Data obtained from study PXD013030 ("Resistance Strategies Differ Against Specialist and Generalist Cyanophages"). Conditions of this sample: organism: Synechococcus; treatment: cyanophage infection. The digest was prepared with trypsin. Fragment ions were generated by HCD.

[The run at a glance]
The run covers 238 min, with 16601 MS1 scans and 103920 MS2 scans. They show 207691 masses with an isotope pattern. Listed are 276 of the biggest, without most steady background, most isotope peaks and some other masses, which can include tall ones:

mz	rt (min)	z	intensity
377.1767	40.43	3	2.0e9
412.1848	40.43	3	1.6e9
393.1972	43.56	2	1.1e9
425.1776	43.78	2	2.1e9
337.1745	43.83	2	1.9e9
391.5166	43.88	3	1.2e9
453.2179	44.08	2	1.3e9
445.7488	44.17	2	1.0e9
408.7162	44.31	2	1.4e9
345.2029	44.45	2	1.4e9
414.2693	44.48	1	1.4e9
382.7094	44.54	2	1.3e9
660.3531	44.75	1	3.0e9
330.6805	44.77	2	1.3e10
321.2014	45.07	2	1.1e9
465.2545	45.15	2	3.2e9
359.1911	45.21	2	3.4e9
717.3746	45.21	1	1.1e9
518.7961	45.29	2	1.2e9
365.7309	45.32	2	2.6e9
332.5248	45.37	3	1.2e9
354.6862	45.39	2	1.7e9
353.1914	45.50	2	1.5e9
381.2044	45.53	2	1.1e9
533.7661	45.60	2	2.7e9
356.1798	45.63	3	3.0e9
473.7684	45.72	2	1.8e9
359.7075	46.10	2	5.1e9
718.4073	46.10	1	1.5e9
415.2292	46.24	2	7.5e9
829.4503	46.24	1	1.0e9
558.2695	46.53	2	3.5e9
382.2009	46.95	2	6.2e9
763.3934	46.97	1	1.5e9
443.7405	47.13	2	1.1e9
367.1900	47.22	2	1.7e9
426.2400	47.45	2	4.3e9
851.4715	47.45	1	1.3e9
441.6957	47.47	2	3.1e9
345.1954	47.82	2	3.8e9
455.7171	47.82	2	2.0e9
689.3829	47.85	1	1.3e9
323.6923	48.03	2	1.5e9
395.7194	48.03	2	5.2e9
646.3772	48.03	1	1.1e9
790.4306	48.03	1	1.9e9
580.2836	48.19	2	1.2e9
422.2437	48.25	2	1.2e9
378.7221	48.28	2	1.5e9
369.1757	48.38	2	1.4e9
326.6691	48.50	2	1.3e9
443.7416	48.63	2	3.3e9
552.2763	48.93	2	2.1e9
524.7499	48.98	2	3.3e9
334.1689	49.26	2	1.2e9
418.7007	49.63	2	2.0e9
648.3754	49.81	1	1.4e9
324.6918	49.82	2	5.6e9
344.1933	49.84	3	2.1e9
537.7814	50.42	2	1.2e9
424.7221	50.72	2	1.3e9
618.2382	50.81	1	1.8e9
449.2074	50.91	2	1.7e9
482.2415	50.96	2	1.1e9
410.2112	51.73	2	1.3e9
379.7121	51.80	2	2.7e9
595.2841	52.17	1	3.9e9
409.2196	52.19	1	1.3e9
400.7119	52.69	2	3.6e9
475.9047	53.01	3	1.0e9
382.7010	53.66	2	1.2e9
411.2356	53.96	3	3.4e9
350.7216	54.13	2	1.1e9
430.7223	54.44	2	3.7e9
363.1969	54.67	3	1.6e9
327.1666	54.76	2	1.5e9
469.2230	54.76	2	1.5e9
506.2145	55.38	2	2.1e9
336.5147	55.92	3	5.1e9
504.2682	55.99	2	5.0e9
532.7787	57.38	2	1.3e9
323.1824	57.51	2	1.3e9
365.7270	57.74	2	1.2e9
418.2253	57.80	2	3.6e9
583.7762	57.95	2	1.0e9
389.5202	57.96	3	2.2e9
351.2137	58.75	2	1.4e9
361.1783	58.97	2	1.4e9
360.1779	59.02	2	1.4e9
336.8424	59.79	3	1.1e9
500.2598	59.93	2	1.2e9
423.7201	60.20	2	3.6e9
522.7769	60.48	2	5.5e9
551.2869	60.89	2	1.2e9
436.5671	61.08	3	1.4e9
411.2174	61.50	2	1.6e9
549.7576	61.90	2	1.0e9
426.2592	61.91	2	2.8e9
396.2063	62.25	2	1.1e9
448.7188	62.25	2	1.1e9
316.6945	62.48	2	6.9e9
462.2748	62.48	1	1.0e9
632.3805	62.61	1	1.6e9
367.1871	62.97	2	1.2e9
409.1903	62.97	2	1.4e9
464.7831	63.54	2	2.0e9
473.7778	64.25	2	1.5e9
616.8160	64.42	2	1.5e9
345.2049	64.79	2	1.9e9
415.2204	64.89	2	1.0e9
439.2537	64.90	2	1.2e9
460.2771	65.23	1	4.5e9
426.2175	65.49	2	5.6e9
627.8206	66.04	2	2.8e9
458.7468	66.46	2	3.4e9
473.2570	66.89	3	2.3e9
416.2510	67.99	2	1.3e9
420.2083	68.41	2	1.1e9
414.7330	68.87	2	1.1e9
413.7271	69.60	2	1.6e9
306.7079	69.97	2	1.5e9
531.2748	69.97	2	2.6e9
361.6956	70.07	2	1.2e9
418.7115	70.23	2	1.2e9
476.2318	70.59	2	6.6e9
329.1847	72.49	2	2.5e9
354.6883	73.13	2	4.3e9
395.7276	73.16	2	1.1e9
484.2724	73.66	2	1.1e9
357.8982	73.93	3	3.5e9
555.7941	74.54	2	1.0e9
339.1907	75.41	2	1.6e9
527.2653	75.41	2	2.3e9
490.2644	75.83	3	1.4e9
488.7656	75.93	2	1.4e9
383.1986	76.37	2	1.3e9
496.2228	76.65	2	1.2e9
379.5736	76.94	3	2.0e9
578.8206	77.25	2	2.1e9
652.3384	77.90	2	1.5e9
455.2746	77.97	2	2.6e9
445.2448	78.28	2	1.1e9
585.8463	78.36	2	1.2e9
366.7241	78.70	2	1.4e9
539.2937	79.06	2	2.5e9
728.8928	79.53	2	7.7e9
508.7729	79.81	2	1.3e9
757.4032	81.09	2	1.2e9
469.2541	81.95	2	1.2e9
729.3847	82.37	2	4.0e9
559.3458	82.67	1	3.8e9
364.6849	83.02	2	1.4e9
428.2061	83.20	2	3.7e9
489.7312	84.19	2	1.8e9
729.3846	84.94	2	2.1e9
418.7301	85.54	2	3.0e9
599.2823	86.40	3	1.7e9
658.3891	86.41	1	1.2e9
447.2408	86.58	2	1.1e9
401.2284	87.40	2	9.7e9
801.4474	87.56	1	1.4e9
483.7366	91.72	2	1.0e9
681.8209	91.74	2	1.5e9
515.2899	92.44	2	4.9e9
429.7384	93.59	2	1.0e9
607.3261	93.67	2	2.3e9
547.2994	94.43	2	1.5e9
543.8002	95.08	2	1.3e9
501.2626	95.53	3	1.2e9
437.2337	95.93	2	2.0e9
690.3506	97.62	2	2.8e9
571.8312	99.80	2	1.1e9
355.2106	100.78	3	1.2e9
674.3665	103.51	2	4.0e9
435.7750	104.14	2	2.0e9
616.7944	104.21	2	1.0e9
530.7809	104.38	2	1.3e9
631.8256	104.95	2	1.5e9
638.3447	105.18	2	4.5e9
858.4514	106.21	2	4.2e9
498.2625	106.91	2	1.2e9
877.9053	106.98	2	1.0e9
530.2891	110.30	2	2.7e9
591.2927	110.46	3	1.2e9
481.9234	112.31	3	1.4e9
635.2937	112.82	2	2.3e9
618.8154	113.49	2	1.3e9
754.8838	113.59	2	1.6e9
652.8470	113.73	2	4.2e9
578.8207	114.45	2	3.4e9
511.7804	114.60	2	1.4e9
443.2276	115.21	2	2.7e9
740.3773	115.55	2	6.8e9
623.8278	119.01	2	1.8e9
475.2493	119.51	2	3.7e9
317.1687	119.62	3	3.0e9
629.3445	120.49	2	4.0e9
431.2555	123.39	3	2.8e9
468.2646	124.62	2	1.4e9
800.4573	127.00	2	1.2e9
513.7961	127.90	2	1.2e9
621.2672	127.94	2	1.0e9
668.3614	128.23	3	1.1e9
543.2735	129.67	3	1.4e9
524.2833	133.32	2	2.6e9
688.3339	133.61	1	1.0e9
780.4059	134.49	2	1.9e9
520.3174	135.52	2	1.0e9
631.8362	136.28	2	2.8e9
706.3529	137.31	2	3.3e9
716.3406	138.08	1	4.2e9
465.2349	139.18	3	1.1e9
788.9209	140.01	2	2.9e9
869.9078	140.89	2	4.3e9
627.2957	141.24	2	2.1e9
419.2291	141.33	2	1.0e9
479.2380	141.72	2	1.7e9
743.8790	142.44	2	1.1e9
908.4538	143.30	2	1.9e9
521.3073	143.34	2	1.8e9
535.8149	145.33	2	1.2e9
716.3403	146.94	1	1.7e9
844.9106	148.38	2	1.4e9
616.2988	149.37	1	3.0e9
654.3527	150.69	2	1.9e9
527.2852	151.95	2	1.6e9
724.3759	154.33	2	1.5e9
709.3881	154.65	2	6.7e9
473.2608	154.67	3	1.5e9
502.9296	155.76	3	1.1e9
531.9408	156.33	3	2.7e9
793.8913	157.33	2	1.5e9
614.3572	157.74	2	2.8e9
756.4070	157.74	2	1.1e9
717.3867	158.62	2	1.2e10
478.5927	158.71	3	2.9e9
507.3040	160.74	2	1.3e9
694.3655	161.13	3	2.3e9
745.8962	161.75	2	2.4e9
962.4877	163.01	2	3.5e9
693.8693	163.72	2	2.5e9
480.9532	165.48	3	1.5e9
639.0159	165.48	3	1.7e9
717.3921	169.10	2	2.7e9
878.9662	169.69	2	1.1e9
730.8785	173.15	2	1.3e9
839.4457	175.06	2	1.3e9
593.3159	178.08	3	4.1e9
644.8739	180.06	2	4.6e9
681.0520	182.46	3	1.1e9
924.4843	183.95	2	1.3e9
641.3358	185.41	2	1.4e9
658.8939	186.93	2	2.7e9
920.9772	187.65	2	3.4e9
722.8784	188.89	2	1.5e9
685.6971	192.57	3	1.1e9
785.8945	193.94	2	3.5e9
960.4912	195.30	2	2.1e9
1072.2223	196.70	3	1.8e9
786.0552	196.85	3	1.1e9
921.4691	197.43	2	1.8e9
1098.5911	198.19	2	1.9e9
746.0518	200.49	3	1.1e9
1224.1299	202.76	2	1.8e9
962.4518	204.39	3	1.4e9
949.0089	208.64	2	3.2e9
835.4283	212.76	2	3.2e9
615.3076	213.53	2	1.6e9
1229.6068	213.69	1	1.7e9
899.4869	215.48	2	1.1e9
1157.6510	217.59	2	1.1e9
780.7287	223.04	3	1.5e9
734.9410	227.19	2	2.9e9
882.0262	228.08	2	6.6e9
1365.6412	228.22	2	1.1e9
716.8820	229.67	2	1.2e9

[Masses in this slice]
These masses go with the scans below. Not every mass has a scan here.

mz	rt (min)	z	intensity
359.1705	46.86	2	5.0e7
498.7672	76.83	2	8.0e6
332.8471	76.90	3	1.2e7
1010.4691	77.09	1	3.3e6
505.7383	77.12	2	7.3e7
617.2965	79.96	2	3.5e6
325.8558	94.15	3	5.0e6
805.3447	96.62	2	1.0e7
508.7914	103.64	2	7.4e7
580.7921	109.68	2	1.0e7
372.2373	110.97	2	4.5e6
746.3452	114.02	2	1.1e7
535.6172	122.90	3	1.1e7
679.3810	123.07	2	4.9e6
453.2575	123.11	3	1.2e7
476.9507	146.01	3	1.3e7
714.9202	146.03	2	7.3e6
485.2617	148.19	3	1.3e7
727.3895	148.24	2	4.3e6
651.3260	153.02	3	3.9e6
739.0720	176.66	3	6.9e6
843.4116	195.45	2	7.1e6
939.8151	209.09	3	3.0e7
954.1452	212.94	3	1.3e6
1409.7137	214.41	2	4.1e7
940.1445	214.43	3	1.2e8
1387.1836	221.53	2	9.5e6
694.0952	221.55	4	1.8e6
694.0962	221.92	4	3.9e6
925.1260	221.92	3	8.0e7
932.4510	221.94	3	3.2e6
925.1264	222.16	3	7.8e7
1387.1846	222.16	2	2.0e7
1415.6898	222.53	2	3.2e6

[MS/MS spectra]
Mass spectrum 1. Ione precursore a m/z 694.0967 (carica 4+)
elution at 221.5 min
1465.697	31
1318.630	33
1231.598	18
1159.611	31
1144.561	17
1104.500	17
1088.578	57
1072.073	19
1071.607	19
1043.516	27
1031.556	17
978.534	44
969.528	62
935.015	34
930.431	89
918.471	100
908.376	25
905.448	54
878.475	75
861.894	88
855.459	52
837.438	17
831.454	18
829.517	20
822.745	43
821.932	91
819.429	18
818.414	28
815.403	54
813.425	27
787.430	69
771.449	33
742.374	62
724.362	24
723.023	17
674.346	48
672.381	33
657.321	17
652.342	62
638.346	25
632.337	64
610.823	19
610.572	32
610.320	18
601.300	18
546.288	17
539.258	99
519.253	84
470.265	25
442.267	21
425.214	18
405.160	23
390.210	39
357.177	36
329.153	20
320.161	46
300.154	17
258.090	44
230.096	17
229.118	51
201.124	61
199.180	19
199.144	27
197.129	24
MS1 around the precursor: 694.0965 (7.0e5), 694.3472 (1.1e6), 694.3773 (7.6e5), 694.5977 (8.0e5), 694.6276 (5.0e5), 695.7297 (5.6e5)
Putative peptide: VVAGAAESGIPVPC(+57.02)FSSTLDYINSYR, probability 99%
Peak labels:
425.214: y3
539.258: y4
652.342: y5
815.403: y6
930.431: y7
1043.516: y8
1144.561: y9
1231.598: y10
1318.630: y11
1465.697: y12
861.894: y14^2
199.144: b2
742.374: b9
855.459: b10
724.362: b9-18
405.160: int(PC(+57.02)F)

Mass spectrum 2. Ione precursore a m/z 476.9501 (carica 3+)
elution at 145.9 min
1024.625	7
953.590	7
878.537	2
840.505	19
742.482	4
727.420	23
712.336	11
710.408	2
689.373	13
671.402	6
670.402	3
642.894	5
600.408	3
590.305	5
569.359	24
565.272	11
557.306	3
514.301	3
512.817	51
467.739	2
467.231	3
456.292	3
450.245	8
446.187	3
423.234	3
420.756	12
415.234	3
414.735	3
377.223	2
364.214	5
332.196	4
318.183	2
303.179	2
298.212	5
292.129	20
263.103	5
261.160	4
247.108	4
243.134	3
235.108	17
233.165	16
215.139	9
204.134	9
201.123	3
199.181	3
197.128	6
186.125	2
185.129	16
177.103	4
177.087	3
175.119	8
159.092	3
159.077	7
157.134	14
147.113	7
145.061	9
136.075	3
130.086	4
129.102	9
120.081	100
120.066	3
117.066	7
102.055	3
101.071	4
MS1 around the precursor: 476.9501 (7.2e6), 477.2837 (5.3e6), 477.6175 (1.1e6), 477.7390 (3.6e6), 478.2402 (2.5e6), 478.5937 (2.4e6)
Putative peptide: SGFIALIGRPNVGK, probability 99%
Peak labels:
147.113: y1
204.134: y2
514.301: y5
670.402: y6
727.420: y7
364.214: y7^2
840.505: y8
420.756: y8^2
953.590: y9
1024.625: y10
512.817: y10^2
569.359: y11^2
642.894: y12^2
671.402: y13^2
145.061: b2
292.129: b3
129.102: y1-18
130.086: y1-17
186.125: y2-18
117.066: a2
157.134: int(IA-28)
185.129: int(IA)
233.165: int(FI-28)
261.160: int(FI)
298.212: int(IAL)
318.183: int(GFI)
332.196: int(FIA)
120.081: imm. F

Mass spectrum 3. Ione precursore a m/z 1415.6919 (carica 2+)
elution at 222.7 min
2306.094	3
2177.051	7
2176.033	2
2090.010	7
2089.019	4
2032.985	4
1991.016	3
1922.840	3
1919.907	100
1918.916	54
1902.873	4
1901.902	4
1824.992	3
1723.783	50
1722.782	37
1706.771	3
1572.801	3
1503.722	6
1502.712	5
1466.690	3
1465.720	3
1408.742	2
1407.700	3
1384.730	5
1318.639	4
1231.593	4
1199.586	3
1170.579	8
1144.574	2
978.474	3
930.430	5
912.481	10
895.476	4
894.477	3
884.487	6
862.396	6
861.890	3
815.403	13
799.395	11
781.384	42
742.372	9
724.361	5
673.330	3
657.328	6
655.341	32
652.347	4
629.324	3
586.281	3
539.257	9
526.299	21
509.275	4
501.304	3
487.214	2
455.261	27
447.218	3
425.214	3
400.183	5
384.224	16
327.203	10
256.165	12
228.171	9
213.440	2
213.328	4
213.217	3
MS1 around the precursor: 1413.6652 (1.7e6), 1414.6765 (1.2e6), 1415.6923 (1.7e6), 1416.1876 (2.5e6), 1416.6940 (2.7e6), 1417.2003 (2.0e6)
Relative to scan 1, this peptide measures about 57.01 Da heavier. Shared peaks include scan 1's y4, y5, y6, y7, y9, y10, y11 and y14^2. Shifted by that mass: that scan's b9 to 799.395, b10 to 912.481.
Putative peptide: (+57.02)-VVAGAAESGIPVPC(+57.02)FSSTLDYINSYR, probability 75%
Peak labels:
425.214: y3
539.257: y4
652.347: y5
815.403: y6
930.430: y7
1144.574: y9
1231.593: y10
1318.639: y11
1722.782: y14
861.890: y14^2
1918.916: y16
2089.019: y18
2176.033: y19
256.165: b2
327.203: b3
384.224: b4
455.261: b5
526.299: b6
655.341: b7
742.372: b8
799.395: b9
912.481: b10
724.361: b8-18
781.384: b9-18
894.477: b10-18
228.171: a2
884.487: a10
862.396: y14^2+i
1723.783: y14+i
1919.907: y16+i
2090.010: y18+i

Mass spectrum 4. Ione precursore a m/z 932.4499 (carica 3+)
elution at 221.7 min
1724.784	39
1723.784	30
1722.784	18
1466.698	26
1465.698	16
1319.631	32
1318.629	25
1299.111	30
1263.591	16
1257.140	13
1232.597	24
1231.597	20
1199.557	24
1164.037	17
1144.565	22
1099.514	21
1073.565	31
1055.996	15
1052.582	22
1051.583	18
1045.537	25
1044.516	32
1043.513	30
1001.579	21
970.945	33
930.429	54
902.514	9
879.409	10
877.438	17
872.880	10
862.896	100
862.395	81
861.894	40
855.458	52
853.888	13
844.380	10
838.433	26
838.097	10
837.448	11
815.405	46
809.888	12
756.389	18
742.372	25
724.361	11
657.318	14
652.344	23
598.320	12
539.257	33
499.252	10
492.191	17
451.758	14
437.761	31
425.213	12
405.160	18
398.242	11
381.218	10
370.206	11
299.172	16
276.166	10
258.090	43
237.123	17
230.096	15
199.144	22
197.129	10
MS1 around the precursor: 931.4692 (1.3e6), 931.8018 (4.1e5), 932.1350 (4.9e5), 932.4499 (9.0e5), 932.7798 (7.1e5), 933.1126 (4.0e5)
Putative peptide: unknown

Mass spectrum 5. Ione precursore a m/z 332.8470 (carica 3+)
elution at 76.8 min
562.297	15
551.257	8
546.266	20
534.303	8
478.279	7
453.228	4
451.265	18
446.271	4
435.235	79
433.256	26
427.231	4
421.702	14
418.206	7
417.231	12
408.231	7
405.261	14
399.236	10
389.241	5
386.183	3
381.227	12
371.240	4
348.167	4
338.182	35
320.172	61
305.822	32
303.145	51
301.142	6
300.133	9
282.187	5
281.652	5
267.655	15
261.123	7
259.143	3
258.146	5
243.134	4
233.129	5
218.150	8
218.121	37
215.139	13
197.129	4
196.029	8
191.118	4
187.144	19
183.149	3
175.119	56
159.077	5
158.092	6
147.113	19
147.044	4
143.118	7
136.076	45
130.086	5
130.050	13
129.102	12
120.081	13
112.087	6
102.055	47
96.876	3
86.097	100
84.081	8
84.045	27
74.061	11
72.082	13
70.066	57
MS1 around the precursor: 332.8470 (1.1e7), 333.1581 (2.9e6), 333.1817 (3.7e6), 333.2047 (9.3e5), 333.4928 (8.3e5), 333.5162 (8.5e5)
Putative peptide: YRLEPYR, probability 99%
Peak labels:
175.119: y1
338.182: y2
435.235: y3
218.121: y3^2
417.231: y6^2
320.172: b2
433.256: b3
562.297: b4
281.652: b4^2
158.092: y1-17
418.206: y3-17
546.266: y4-18
408.231: y6-18^2
303.145: b2-17
405.261: a3
534.303: a4
215.139: int(LE-28)
233.129: int(PY-28)
243.134: int(LE)
261.123: int(PY)
381.227: int(RLE-18)
399.236: int(RLE)
70.066: imm. P
84.045: imm. E-18
86.097: imm. L/I
102.055: imm. E
112.087: imm. R-17
136.076: imm. Y

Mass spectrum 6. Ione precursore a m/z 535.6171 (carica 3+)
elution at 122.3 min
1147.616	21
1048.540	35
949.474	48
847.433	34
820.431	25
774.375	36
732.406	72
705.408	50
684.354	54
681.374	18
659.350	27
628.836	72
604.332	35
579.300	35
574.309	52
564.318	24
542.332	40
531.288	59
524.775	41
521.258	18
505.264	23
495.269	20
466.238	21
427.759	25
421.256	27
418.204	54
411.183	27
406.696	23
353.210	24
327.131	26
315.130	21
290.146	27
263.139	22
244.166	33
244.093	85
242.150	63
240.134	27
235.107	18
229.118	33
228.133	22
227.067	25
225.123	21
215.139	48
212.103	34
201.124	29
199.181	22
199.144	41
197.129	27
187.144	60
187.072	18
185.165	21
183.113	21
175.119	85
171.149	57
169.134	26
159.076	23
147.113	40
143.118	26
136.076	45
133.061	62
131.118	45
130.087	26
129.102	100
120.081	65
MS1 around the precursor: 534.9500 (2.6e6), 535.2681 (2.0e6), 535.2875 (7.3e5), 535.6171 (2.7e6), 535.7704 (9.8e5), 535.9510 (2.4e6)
Putative peptide: DQTIVVEDPIH(+57.02)GPK, probability 75%
Peak labels:
147.113: y1
244.166: y2
495.269: y4
705.408: y6
353.210: y6^2
820.431: y7
949.474: y8
1048.540: y9
524.775: y9^2
1147.616: y10
574.309: y10^2
681.374: y12^2
244.093: b2
129.102: y1-18
130.087: y1-17
466.238: y8-18^2
227.067: b2-17
327.131: b3-18

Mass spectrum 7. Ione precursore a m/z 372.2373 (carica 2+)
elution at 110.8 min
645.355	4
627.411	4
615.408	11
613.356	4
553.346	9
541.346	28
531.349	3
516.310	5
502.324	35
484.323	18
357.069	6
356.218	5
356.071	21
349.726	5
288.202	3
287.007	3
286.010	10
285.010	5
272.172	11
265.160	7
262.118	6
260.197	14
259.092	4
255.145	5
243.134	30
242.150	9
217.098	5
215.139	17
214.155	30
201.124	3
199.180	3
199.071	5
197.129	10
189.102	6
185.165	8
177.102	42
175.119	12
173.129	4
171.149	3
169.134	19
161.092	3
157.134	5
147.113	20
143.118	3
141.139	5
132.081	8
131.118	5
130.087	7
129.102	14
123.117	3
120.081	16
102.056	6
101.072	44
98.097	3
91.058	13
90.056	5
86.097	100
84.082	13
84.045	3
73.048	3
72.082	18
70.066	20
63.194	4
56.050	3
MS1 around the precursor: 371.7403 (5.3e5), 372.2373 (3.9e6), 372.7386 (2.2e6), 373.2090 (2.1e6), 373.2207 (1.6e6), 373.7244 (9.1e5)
Putative peptide: unassigned

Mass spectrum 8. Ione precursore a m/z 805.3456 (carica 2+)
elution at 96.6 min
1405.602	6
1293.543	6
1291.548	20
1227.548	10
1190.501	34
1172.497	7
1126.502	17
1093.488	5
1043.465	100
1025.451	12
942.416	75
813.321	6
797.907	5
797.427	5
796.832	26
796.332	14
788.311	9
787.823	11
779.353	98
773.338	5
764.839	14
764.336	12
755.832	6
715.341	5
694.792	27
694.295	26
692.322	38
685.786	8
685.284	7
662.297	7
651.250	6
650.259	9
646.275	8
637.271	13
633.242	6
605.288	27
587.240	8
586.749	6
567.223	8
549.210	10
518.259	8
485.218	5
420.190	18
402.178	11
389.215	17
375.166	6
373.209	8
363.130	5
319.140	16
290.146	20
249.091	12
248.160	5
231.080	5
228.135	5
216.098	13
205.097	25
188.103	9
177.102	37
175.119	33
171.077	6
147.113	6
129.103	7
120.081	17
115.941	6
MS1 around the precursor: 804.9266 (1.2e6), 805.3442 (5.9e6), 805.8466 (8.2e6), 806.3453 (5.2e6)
Putative peptide: GFNTM(+15.99)TYSSSEVDR, probability 99%
Peak labels:
175.119: y1
290.146: y2
389.215: y3
518.259: y4
605.288: y5
692.322: y6
779.353: y7
942.416: y8
1043.465: y9
1190.501: y10
1291.548: y11
646.275: y11^2
1405.602: y12
205.097: b2
319.140: b3
420.190: b4
567.223: b5
1025.451: y9-18
1126.502: y10-64
1172.497: y10-18
586.749: y10-18^2
587.240: y10-17^2
1227.548: y11-64
637.271: y11-18^2
694.295: y12-18^2
694.792: y12-17^2
402.178: b4-18
549.210: b5-18
650.259: b6-18
651.250: b6-17
813.321: b7-18
177.102: a2
796.332: precursor-18^2
796.832: precursor-17^2
188.103: int(NT-28)
216.098: int(NT)
231.080: int(TM(+15.99)-18)
249.091: int(TM(+15.99))
363.130: int(NTM(+15.99))
120.081: imm. F

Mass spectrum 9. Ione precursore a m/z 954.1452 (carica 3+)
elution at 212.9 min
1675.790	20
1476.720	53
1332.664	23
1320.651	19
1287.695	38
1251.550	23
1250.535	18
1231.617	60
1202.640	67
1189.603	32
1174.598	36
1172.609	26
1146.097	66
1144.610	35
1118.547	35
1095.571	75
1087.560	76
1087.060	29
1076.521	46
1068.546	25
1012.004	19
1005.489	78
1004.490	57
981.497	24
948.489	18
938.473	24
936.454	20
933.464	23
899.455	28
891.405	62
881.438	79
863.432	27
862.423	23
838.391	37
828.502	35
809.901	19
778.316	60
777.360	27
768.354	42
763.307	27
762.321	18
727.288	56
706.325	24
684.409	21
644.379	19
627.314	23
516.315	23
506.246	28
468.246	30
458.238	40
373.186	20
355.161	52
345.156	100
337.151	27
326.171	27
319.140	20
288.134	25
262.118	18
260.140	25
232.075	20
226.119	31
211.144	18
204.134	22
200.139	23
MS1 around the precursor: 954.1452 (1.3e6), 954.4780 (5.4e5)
Putative peptide: unknown

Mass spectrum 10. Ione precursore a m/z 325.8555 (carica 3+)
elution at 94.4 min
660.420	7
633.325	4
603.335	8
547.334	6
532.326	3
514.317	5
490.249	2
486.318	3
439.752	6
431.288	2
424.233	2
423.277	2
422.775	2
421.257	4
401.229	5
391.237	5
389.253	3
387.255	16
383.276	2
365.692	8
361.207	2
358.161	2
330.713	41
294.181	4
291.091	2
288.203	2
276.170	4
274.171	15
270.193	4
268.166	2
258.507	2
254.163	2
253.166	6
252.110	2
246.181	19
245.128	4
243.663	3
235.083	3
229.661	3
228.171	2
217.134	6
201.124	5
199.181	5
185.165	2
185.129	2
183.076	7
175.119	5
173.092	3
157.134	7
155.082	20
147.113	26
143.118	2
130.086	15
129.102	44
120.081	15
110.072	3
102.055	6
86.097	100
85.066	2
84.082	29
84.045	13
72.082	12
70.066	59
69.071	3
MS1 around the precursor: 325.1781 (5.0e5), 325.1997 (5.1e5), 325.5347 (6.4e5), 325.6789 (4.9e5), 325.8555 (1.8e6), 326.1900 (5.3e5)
Putative peptide: PFKLEDVK, probability 55% / PFKLDEVK, probability 45%
Another sequence also explains some of the peaks.
Peak labels for the leading candidate:
147.113: y1
246.181: y2
361.207: y3
490.249: y4
603.335: y5
439.752: y7^2
245.128: b2
365.692: b6^2
129.102: y1-18
130.086: y1-17
228.171: y2-18
217.134: a2
276.170: int(FK)
358.161: int(LED)
389.253: int(FKL)
70.066: imm. P
72.082: imm. V
84.045: imm. E-18
84.082: imm. K-17
86.097: imm. L/I
102.055: imm. E
120.081: imm. F

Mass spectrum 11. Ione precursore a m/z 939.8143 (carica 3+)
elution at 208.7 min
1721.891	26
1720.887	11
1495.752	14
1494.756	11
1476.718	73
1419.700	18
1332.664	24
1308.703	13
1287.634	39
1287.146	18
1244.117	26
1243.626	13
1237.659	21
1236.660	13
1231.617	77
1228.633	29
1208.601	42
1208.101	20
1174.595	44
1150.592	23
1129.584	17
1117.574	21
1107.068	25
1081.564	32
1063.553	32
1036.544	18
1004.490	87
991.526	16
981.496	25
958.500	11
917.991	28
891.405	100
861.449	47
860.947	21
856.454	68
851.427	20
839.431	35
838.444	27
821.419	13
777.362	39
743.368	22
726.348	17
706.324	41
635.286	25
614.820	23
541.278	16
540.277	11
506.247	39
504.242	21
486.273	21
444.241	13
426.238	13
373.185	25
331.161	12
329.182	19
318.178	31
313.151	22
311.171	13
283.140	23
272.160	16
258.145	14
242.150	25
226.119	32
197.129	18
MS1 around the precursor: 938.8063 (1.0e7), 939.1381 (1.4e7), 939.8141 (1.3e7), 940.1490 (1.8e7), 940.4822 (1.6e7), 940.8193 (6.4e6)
Putative peptide: TASALNGQLPQFIGSTGGLLNAAETEEK, probability 99%
Peak labels:
506.247: y4
635.286: y5
706.324: y6
777.362: y7
891.405: y8
1004.490: y9
1117.574: y10
1174.595: y11
1231.617: y12
1332.664: y13
1419.700: y14
1476.718: y15
981.496: y19^2
331.161: b4
444.241: b5
743.368: b8
856.454: b9
1081.564: b11
1228.633: b12
258.145: y2-18
313.151: b4-18
426.238: b5-18
540.277: b6-18
726.348: b8-17
838.444: b9-18
839.431: b9-17
1063.553: b11-18
226.119: int(PQ)
242.150: int(QL)
272.160: int(SAL)
329.182: int(TGGL)
373.185: int(PQF)
486.273: int(LPQF)

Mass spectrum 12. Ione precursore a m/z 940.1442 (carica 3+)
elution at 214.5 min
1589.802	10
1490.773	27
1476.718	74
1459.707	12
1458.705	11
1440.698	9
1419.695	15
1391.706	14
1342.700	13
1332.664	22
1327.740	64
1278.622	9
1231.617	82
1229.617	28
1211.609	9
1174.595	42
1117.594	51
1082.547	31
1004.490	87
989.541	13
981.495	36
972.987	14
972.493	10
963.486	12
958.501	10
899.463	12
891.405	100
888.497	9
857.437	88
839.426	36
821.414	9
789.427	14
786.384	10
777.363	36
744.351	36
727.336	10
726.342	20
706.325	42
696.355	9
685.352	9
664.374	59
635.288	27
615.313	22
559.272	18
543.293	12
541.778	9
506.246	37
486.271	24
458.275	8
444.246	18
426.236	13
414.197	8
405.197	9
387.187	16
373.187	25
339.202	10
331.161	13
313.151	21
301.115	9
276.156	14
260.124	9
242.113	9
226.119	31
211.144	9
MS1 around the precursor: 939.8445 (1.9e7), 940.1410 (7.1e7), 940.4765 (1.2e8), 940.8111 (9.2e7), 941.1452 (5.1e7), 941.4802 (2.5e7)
Against scan 11, the neutral mass is about 0.99 Da heavier. The peaks in common include scan 11's y8, y9, y11, y12, y13, y14, y15 and y19^2. Shifted by that mass: that scan's b8 to 744.351, b9 to 857.437, b11 to 1082.547, b12 to 1229.617.
Putative peptide: TASALN(+0.98)GQLPQFIGSTGGLLNAAETEEK, probability 98%
Peak labels:
276.156: y2
405.197: y3
506.246: y4
635.288: y5
706.325: y6
777.363: y7
891.405: y8
1004.490: y9
1174.595: y11
1231.617: y12
1332.664: y13
1419.695: y14
1476.718: y15
1589.802: y16
981.495: y19^2
260.124: b3
331.161: b4
444.246: b5
559.272: b6
744.351: b8
857.437: b9
1082.547: b11
1229.617: b12
1342.700: b13
387.187: y3-18
1458.705: y15-18
972.493: y19-18^2
972.987: y19-17^2
242.113: b3-18
313.151: b4-18
426.236: b5-18
726.342: b8-18
839.426: b9-18
1211.609: b12-18
211.144: int(LP)
226.119: int(PQ)
301.115: int(N(+0.98)GQ)
339.202: int(QLP)
373.187: int(PQF)
414.197: int(LN(+0.98)GQ)
486.271: int(LPQF)
543.293: int(PQFIG)
1459.707: y15-18+i

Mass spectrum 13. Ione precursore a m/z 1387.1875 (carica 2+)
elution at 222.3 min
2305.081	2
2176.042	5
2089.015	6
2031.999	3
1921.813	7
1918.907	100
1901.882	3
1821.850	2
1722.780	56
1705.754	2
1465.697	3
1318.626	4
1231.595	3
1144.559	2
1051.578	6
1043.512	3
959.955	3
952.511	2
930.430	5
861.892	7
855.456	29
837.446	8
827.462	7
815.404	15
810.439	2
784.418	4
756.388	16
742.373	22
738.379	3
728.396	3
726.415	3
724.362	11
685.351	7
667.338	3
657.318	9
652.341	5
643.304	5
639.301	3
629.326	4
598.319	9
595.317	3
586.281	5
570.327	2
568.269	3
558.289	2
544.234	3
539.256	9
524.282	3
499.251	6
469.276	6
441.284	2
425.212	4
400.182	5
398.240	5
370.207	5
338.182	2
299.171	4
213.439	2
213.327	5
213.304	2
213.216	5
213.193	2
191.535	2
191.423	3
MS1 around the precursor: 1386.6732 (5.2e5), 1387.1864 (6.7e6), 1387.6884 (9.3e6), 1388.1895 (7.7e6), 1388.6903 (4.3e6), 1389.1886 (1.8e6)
The same neutral mass as scan 1, in a different charge state. Recurring here: scan 1's y6, y7, y8, y9, y10, y11, y12 and y14^2.
Putative peptide: VVAGAAESGIPVPC(+57.02)FSSTLDYINSYR, probability 99%
Peak labels:
338.182: y2
425.212: y3
539.256: y4
652.341: y5
815.404: y6
930.430: y7
1043.512: y8
1144.559: y9
1231.595: y10
1318.626: y11
1465.697: y12
1722.780: y14
861.892: y14^2
1821.850: y15
1918.907: y16
959.955: y16^2
2031.999: y17
2089.015: y18
2176.042: y19
2305.081: y20
398.240: b5
469.276: b6
598.319: b7
685.351: b8
742.373: b9
855.456: b10
952.511: b11
1051.578: b12
1705.754: y14-17
1901.882: y16-17
667.338: b8-18
724.362: b9-18
837.446: b10-18
441.284: a6
570.327: a7
827.462: a10
299.171: int(VAGA)

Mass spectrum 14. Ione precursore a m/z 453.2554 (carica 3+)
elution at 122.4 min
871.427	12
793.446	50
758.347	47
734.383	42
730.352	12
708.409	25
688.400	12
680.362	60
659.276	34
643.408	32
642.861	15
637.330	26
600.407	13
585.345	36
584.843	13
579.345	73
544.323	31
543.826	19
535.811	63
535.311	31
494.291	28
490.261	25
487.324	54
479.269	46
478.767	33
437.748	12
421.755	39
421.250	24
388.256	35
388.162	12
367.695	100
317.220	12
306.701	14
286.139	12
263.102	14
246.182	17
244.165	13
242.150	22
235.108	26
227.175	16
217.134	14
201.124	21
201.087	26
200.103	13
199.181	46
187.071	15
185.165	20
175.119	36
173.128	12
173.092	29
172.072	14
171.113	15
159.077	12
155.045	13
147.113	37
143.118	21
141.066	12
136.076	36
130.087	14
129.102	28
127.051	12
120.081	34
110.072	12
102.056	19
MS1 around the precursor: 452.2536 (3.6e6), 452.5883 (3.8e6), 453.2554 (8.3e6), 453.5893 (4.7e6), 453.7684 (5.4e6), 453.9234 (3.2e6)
Putative peptide: YAH(+15.99)VGDVIVAAVK, probability 90%
Peak labels:
147.113: y1
246.182: y2
317.220: y3
388.256: y4
487.324: y5
244.165: y5^2
600.407: y6
235.108: b2
388.162: b3
659.276: b6
758.347: b7
871.427: b8
129.102: y1-18
130.087: y1-17
730.352: a7
242.150: int(VAA)
110.072: imm. H
136.076: imm. Y

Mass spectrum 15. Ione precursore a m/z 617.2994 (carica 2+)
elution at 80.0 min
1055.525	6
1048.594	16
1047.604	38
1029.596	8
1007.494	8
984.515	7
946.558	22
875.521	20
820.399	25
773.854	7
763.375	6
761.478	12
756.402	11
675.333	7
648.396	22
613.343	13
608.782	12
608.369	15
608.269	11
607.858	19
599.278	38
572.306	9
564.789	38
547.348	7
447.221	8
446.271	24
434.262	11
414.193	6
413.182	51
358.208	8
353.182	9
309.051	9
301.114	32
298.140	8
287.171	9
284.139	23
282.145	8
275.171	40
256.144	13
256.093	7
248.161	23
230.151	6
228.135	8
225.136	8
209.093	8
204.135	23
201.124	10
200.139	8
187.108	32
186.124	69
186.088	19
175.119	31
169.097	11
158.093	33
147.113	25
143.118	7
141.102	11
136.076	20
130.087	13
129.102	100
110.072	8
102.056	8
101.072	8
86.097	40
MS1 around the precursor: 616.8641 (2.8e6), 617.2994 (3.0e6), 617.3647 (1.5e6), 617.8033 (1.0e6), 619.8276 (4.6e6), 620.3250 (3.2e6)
Putative peptide: (+57.02)-GADLGGDM(+15.99)VVAR, probability 35%
Peak labels:
175.119: y1
763.375: y7
820.399: y8
186.088: b2
301.114: b3
756.402: y8-64
984.515: y10-64
158.093: a2
608.782: precursor-17^2
86.097: imm. L/I

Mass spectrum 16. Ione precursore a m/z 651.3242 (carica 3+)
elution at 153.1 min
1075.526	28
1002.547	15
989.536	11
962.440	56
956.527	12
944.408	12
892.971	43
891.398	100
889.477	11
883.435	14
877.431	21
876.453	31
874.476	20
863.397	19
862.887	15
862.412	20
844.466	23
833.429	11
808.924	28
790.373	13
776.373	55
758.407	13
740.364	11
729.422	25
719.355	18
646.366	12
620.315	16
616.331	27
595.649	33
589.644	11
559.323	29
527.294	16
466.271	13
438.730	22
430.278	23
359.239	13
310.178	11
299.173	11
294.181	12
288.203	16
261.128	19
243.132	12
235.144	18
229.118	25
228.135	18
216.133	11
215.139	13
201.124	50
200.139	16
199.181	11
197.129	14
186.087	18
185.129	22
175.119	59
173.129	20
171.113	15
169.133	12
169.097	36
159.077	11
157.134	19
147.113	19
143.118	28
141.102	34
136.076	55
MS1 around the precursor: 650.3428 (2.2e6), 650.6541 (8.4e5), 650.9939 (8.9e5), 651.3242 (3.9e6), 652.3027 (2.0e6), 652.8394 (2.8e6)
Putative peptide: SKETGILM(+15.99)LADGC(+57.02)EAALR selected as M+1, probability 99%
Peak labels:
175.119: y1
288.203: y2
359.239: y3
430.278: y4
559.323: y5
719.355: y6
776.373: y7
891.398: y8
962.440: y9
1075.526: y10
216.133: b2
616.331: b6
729.422: b7
876.453: b8
438.730: b8^2
989.536: b9

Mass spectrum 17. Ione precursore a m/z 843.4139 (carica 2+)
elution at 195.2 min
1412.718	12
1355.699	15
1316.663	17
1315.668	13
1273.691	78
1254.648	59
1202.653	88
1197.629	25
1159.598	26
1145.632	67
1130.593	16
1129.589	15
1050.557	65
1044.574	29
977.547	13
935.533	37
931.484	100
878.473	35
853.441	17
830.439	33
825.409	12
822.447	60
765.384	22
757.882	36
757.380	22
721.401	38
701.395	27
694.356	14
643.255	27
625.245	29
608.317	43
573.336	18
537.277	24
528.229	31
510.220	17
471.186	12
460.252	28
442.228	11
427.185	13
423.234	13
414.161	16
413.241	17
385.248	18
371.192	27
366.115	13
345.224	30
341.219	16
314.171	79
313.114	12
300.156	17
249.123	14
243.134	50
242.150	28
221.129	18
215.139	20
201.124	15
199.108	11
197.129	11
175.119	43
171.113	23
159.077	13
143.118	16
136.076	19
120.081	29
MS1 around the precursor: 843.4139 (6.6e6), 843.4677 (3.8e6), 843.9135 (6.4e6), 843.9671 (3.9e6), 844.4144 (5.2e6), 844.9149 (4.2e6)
Putative peptide: DGTGTGFDLTLANTFR, probability 99%
Peak labels:
175.119: y1
423.234: y3
537.277: y4
608.317: y5
721.401: y6
822.447: y7
935.533: y8
1050.557: y9
1197.629: y10
1254.648: y11
1355.699: y12
1412.718: y13
757.380: y14^2
313.114: b4-18
414.161: b5-18
471.186: b6-18
120.081: imm. F
757.882: y14^2+i

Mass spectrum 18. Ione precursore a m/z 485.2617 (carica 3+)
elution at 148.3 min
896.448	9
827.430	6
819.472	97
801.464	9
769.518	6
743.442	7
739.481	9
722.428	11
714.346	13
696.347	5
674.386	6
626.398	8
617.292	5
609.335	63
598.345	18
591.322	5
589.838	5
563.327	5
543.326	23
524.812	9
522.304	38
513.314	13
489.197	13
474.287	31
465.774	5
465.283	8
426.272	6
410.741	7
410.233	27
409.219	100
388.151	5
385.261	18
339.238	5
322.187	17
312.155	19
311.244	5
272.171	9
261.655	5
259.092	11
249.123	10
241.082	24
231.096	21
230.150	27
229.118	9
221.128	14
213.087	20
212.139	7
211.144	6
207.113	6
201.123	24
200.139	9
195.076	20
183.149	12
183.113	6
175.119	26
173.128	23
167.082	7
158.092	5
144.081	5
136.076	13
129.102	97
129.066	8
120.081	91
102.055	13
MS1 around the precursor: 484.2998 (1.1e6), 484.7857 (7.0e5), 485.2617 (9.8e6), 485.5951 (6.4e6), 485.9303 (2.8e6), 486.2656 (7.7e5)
Putative peptide: EEFTKPLSLSFR, probability 99%
Peak labels:
175.119: y1
322.187: y2
409.219: y3
522.304: y4
261.655: y4^2
609.335: y5
819.472: y7
474.287: y8^2
524.812: y9^2
598.345: y10^2
259.092: b2
158.092: y1-17
591.322: y5-18
801.464: y7-18
465.283: y8-18^2
465.774: y8-17^2
589.838: y10-17^2
241.082: b2-18
388.151: b3-18
489.197: b4-18
617.292: b5-18
714.346: b6-18
827.430: b7-18
102.055: a1
231.096: a2
173.128: int(LS-28)
183.113: int(LS-18)
183.149: int(PL-28)
201.123: int(LS)
211.144: int(PL)
212.139: int(TK-18)
221.128: int(FT-28)
230.150: int(TK)
249.123: int(FT)
339.238: int(KPL)
426.272: int(KPLS)
120.081: imm. F

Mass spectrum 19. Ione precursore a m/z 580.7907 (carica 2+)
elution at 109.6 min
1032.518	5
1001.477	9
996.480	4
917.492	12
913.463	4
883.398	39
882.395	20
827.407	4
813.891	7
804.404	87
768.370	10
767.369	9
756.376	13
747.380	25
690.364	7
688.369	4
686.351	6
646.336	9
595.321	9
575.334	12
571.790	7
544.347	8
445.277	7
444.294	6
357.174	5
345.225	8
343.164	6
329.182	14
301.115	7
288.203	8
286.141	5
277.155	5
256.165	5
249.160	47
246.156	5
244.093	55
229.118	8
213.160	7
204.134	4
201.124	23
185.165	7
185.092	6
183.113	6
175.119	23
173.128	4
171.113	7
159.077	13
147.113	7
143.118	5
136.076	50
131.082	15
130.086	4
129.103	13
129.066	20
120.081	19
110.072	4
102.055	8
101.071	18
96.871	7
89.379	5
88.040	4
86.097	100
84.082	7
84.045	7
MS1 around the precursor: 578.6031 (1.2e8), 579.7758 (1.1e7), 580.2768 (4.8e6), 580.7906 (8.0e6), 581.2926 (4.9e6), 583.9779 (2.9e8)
Putative peptide: GADLGGDMVVAR, probability 99%
Peak labels:
175.119: y1
246.156: y2
345.225: y3
444.294: y4
575.334: y5
690.364: y6
747.380: y7
804.404: y8
917.492: y9
1032.518: y10
129.066: b2
244.093: b3
357.174: b4
101.071: a2
329.182: a4
571.790: precursor-18^2
143.118: int(LG-28)
171.113: int(LG)
201.124: int(DL-28)
229.118: int(DL)
286.141: int(DLG)
343.164: int(DLGG)
86.097: imm. L/I
88.040: imm. D

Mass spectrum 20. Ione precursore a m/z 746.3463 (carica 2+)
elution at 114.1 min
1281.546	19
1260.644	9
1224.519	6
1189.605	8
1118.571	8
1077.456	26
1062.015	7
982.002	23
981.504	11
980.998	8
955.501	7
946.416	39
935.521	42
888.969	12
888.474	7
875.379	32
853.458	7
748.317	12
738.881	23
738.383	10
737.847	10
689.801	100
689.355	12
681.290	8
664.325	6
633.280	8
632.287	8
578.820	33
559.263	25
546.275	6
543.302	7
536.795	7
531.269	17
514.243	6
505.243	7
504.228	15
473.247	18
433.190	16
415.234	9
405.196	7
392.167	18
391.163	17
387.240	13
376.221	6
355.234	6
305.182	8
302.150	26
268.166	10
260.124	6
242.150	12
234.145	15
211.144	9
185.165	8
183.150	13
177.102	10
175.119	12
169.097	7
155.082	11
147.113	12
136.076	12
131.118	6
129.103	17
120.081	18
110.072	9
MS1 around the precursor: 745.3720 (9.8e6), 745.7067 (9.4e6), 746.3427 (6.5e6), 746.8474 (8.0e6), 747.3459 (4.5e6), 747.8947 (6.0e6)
Putative peptide: IPGFMAQGGC(+57.02)PNSR, probability 99%
Peak labels:
175.119: y1
473.247: y4
633.280: y5
875.379: y8
946.416: y9
1077.456: y10
1224.519: y11
1281.546: y12
689.801: y13^2
211.144: b2
268.166: b3
415.234: b4
546.275: b5
681.290: y13-17^2
183.150: a2
387.240: a4
302.150: int(PGF)
433.190: int(PGFM)
504.228: int(PGFMA)
632.287: int(PGFMAQ)
120.081: imm. F

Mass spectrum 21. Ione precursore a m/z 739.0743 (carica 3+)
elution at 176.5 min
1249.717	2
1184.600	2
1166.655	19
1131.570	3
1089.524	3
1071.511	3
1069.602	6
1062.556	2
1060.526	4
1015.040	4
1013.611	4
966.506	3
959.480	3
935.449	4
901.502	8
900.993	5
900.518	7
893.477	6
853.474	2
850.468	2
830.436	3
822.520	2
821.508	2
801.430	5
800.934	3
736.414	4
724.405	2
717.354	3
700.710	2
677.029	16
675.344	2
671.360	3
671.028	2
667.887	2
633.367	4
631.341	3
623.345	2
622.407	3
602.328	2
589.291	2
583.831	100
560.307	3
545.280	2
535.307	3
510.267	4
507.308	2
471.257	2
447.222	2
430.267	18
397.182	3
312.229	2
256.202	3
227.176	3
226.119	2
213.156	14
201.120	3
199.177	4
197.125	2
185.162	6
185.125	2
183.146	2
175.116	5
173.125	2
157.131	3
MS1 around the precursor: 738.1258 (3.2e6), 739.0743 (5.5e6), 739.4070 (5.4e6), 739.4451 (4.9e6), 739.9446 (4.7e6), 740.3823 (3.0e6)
Putative peptide: TSAHLLTYDSILGK(+57.02)LDPSVK, probability 30% / TSAHLLTYDSILGKLD(+57.02)PSVK, probability 10%
Localization is not certain.
Peak labels for the leading candidate:
430.267: y4
900.518: y8
1013.611: y9
507.308: y9^2
853.474: y15^2
397.182: b4
510.267: b5
623.345: b6
724.405: b7
1089.524: b10
893.477: b16^2
901.502: y16-17^2
1071.511: b10-18
1184.600: b11-18
471.257: int(GK(+57.02)LD)

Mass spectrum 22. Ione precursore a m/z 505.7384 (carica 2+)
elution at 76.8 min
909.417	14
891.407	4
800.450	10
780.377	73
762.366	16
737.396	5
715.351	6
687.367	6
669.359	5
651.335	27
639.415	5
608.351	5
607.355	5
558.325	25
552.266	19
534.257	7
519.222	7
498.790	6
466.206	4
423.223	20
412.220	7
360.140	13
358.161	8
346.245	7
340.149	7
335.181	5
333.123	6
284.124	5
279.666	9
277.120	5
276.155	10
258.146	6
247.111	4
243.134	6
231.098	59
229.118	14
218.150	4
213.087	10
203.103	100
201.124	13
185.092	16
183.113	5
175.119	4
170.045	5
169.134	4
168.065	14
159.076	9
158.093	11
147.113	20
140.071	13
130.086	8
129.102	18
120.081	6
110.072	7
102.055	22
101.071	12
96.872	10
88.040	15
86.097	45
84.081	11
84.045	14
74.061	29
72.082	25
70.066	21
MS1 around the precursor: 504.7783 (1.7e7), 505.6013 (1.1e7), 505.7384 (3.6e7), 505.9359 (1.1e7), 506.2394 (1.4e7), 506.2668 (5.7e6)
Putative peptide: TEEVEFEK, probability 99%
Peak labels:
147.113: y1
276.155: y2
423.223: y3
552.266: y4
651.335: y5
780.377: y6
909.417: y7
231.098: b2
360.140: b3
129.102: y1-18
130.086: y1-17
258.146: y2-18
534.257: y4-18
762.366: y6-18
891.407: y7-18
213.087: b2-18
74.061: a1
203.103: a2
201.124: int(EV-28)
229.118: int(EV)
277.120: int(EF)
340.149: int(EEV-18)
358.161: int(EEV)
72.082: imm. V
84.045: imm. E-18
84.081: imm. K-17
102.055: imm. E
120.081: imm. F
Likely co-fragmented peptide: NAM(+15.99)VSPVLEPDAKK, charge 3, m/z 505.60; its peaks: b3 333.123, y3 346.245, b5 519.222, y5 558.325, y6 687.367, y7 800.450

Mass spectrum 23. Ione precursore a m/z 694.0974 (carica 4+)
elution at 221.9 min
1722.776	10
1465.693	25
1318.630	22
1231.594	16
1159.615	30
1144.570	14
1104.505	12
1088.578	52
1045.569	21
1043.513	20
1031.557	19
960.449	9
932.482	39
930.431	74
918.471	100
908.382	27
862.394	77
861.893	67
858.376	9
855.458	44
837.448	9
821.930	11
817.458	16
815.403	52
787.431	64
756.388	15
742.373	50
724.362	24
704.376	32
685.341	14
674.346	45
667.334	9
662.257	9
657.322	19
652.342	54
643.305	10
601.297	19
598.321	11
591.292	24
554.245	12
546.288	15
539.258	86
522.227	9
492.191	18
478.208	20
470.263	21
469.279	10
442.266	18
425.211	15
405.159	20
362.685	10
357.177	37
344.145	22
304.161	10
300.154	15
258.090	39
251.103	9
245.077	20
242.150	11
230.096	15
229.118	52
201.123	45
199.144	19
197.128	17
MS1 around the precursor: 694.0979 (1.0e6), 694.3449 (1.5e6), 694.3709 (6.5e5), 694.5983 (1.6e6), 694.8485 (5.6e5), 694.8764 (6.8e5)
Same neutral mass as scan 13, at another charge and at about the same time. Recurring here: that scan's y7, y8, y9, y10, y11, y12, y14 and y14^2.
Putative peptide: VVAGAAESGIPVPC(+57.02)FSSTLDYINSYR, probability 99%
Peak labels:
425.211: y3
539.258: y4
652.342: y5
815.403: y6
930.431: y7
1043.513: y8
1144.570: y9
1231.594: y10
1318.630: y11
1465.693: y12
1722.776: y14
861.893: y14^2
199.144: b2
469.279: b6
598.321: b7
742.373: b9
855.458: b10
522.227: y4-17
667.334: b8-18
724.362: b9-18
837.448: b10-18
405.159: int(PC(+57.02)F)
492.191: int(PC(+57.02)FS)
862.394: y14^2+i

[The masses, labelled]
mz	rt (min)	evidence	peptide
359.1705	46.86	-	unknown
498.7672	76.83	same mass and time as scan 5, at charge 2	YRLEPYR
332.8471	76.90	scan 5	YRLEPYR
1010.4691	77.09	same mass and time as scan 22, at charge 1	TEEVEFEK
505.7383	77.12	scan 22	TEEVEFEK
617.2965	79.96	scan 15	(+57.02)-GADLGGDM(+15.99)VVAR (only a guess)
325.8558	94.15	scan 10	PFKLEDVK (uncertain)
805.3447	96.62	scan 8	GFNTM(+15.99)TYSSSEVDR
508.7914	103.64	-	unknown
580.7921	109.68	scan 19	GADLGGDMVVAR
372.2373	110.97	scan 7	unknown
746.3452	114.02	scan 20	IPGFMAQGGC(+57.02)PNSR
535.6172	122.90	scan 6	DQTIVVEDPIH(+57.02)GPK (uncertain)
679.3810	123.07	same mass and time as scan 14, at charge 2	YAH(+15.99)VGDVIVAAVK
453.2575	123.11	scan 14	YAH(+15.99)VGDVIVAAVK
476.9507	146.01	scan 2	SGFIALIGRPNVGK
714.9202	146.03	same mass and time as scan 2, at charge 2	SGFIALIGRPNVGK
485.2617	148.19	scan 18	EEFTKPLSLSFR
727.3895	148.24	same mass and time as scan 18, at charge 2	EEFTKPLSLSFR
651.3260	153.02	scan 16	SKETGILM(+15.99)LADGC(+57.02)EAALR selected as M+1
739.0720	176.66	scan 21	TSAHLLTYDSILGK(+57.02)LDPSVK (only a guess)
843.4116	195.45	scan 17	DGTGTGFDLTLANTFR
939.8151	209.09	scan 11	TASALNGQLPQFIGSTGGLLNAAETEEK
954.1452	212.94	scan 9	unknown
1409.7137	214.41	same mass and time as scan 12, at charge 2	TASALN(+0.98)GQLPQFIGSTGGLLNAAETEEK
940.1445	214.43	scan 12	TASALN(+0.98)GQLPQFIGSTGGLLNAAETEEK
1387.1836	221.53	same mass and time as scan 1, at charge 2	VVAGAAESGIPVPC(+57.02)FSSTLDYINSYR
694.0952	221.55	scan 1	VVAGAAESGIPVPC(+57.02)FSSTLDYINSYR
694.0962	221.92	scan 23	VVAGAAESGIPVPC(+57.02)FSSTLDYINSYR
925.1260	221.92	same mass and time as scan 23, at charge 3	VVAGAAESGIPVPC(+57.02)FSSTLDYINSYR
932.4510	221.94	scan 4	unknown
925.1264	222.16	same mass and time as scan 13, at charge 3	VVAGAAESGIPVPC(+57.02)FSSTLDYINSYR
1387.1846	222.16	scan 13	VVAGAAESGIPVPC(+57.02)FSSTLDYINSYR
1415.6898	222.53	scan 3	(+57.02)-VVAGAAESGIPVPC(+57.02)FSSTLDYINSYR (uncertain)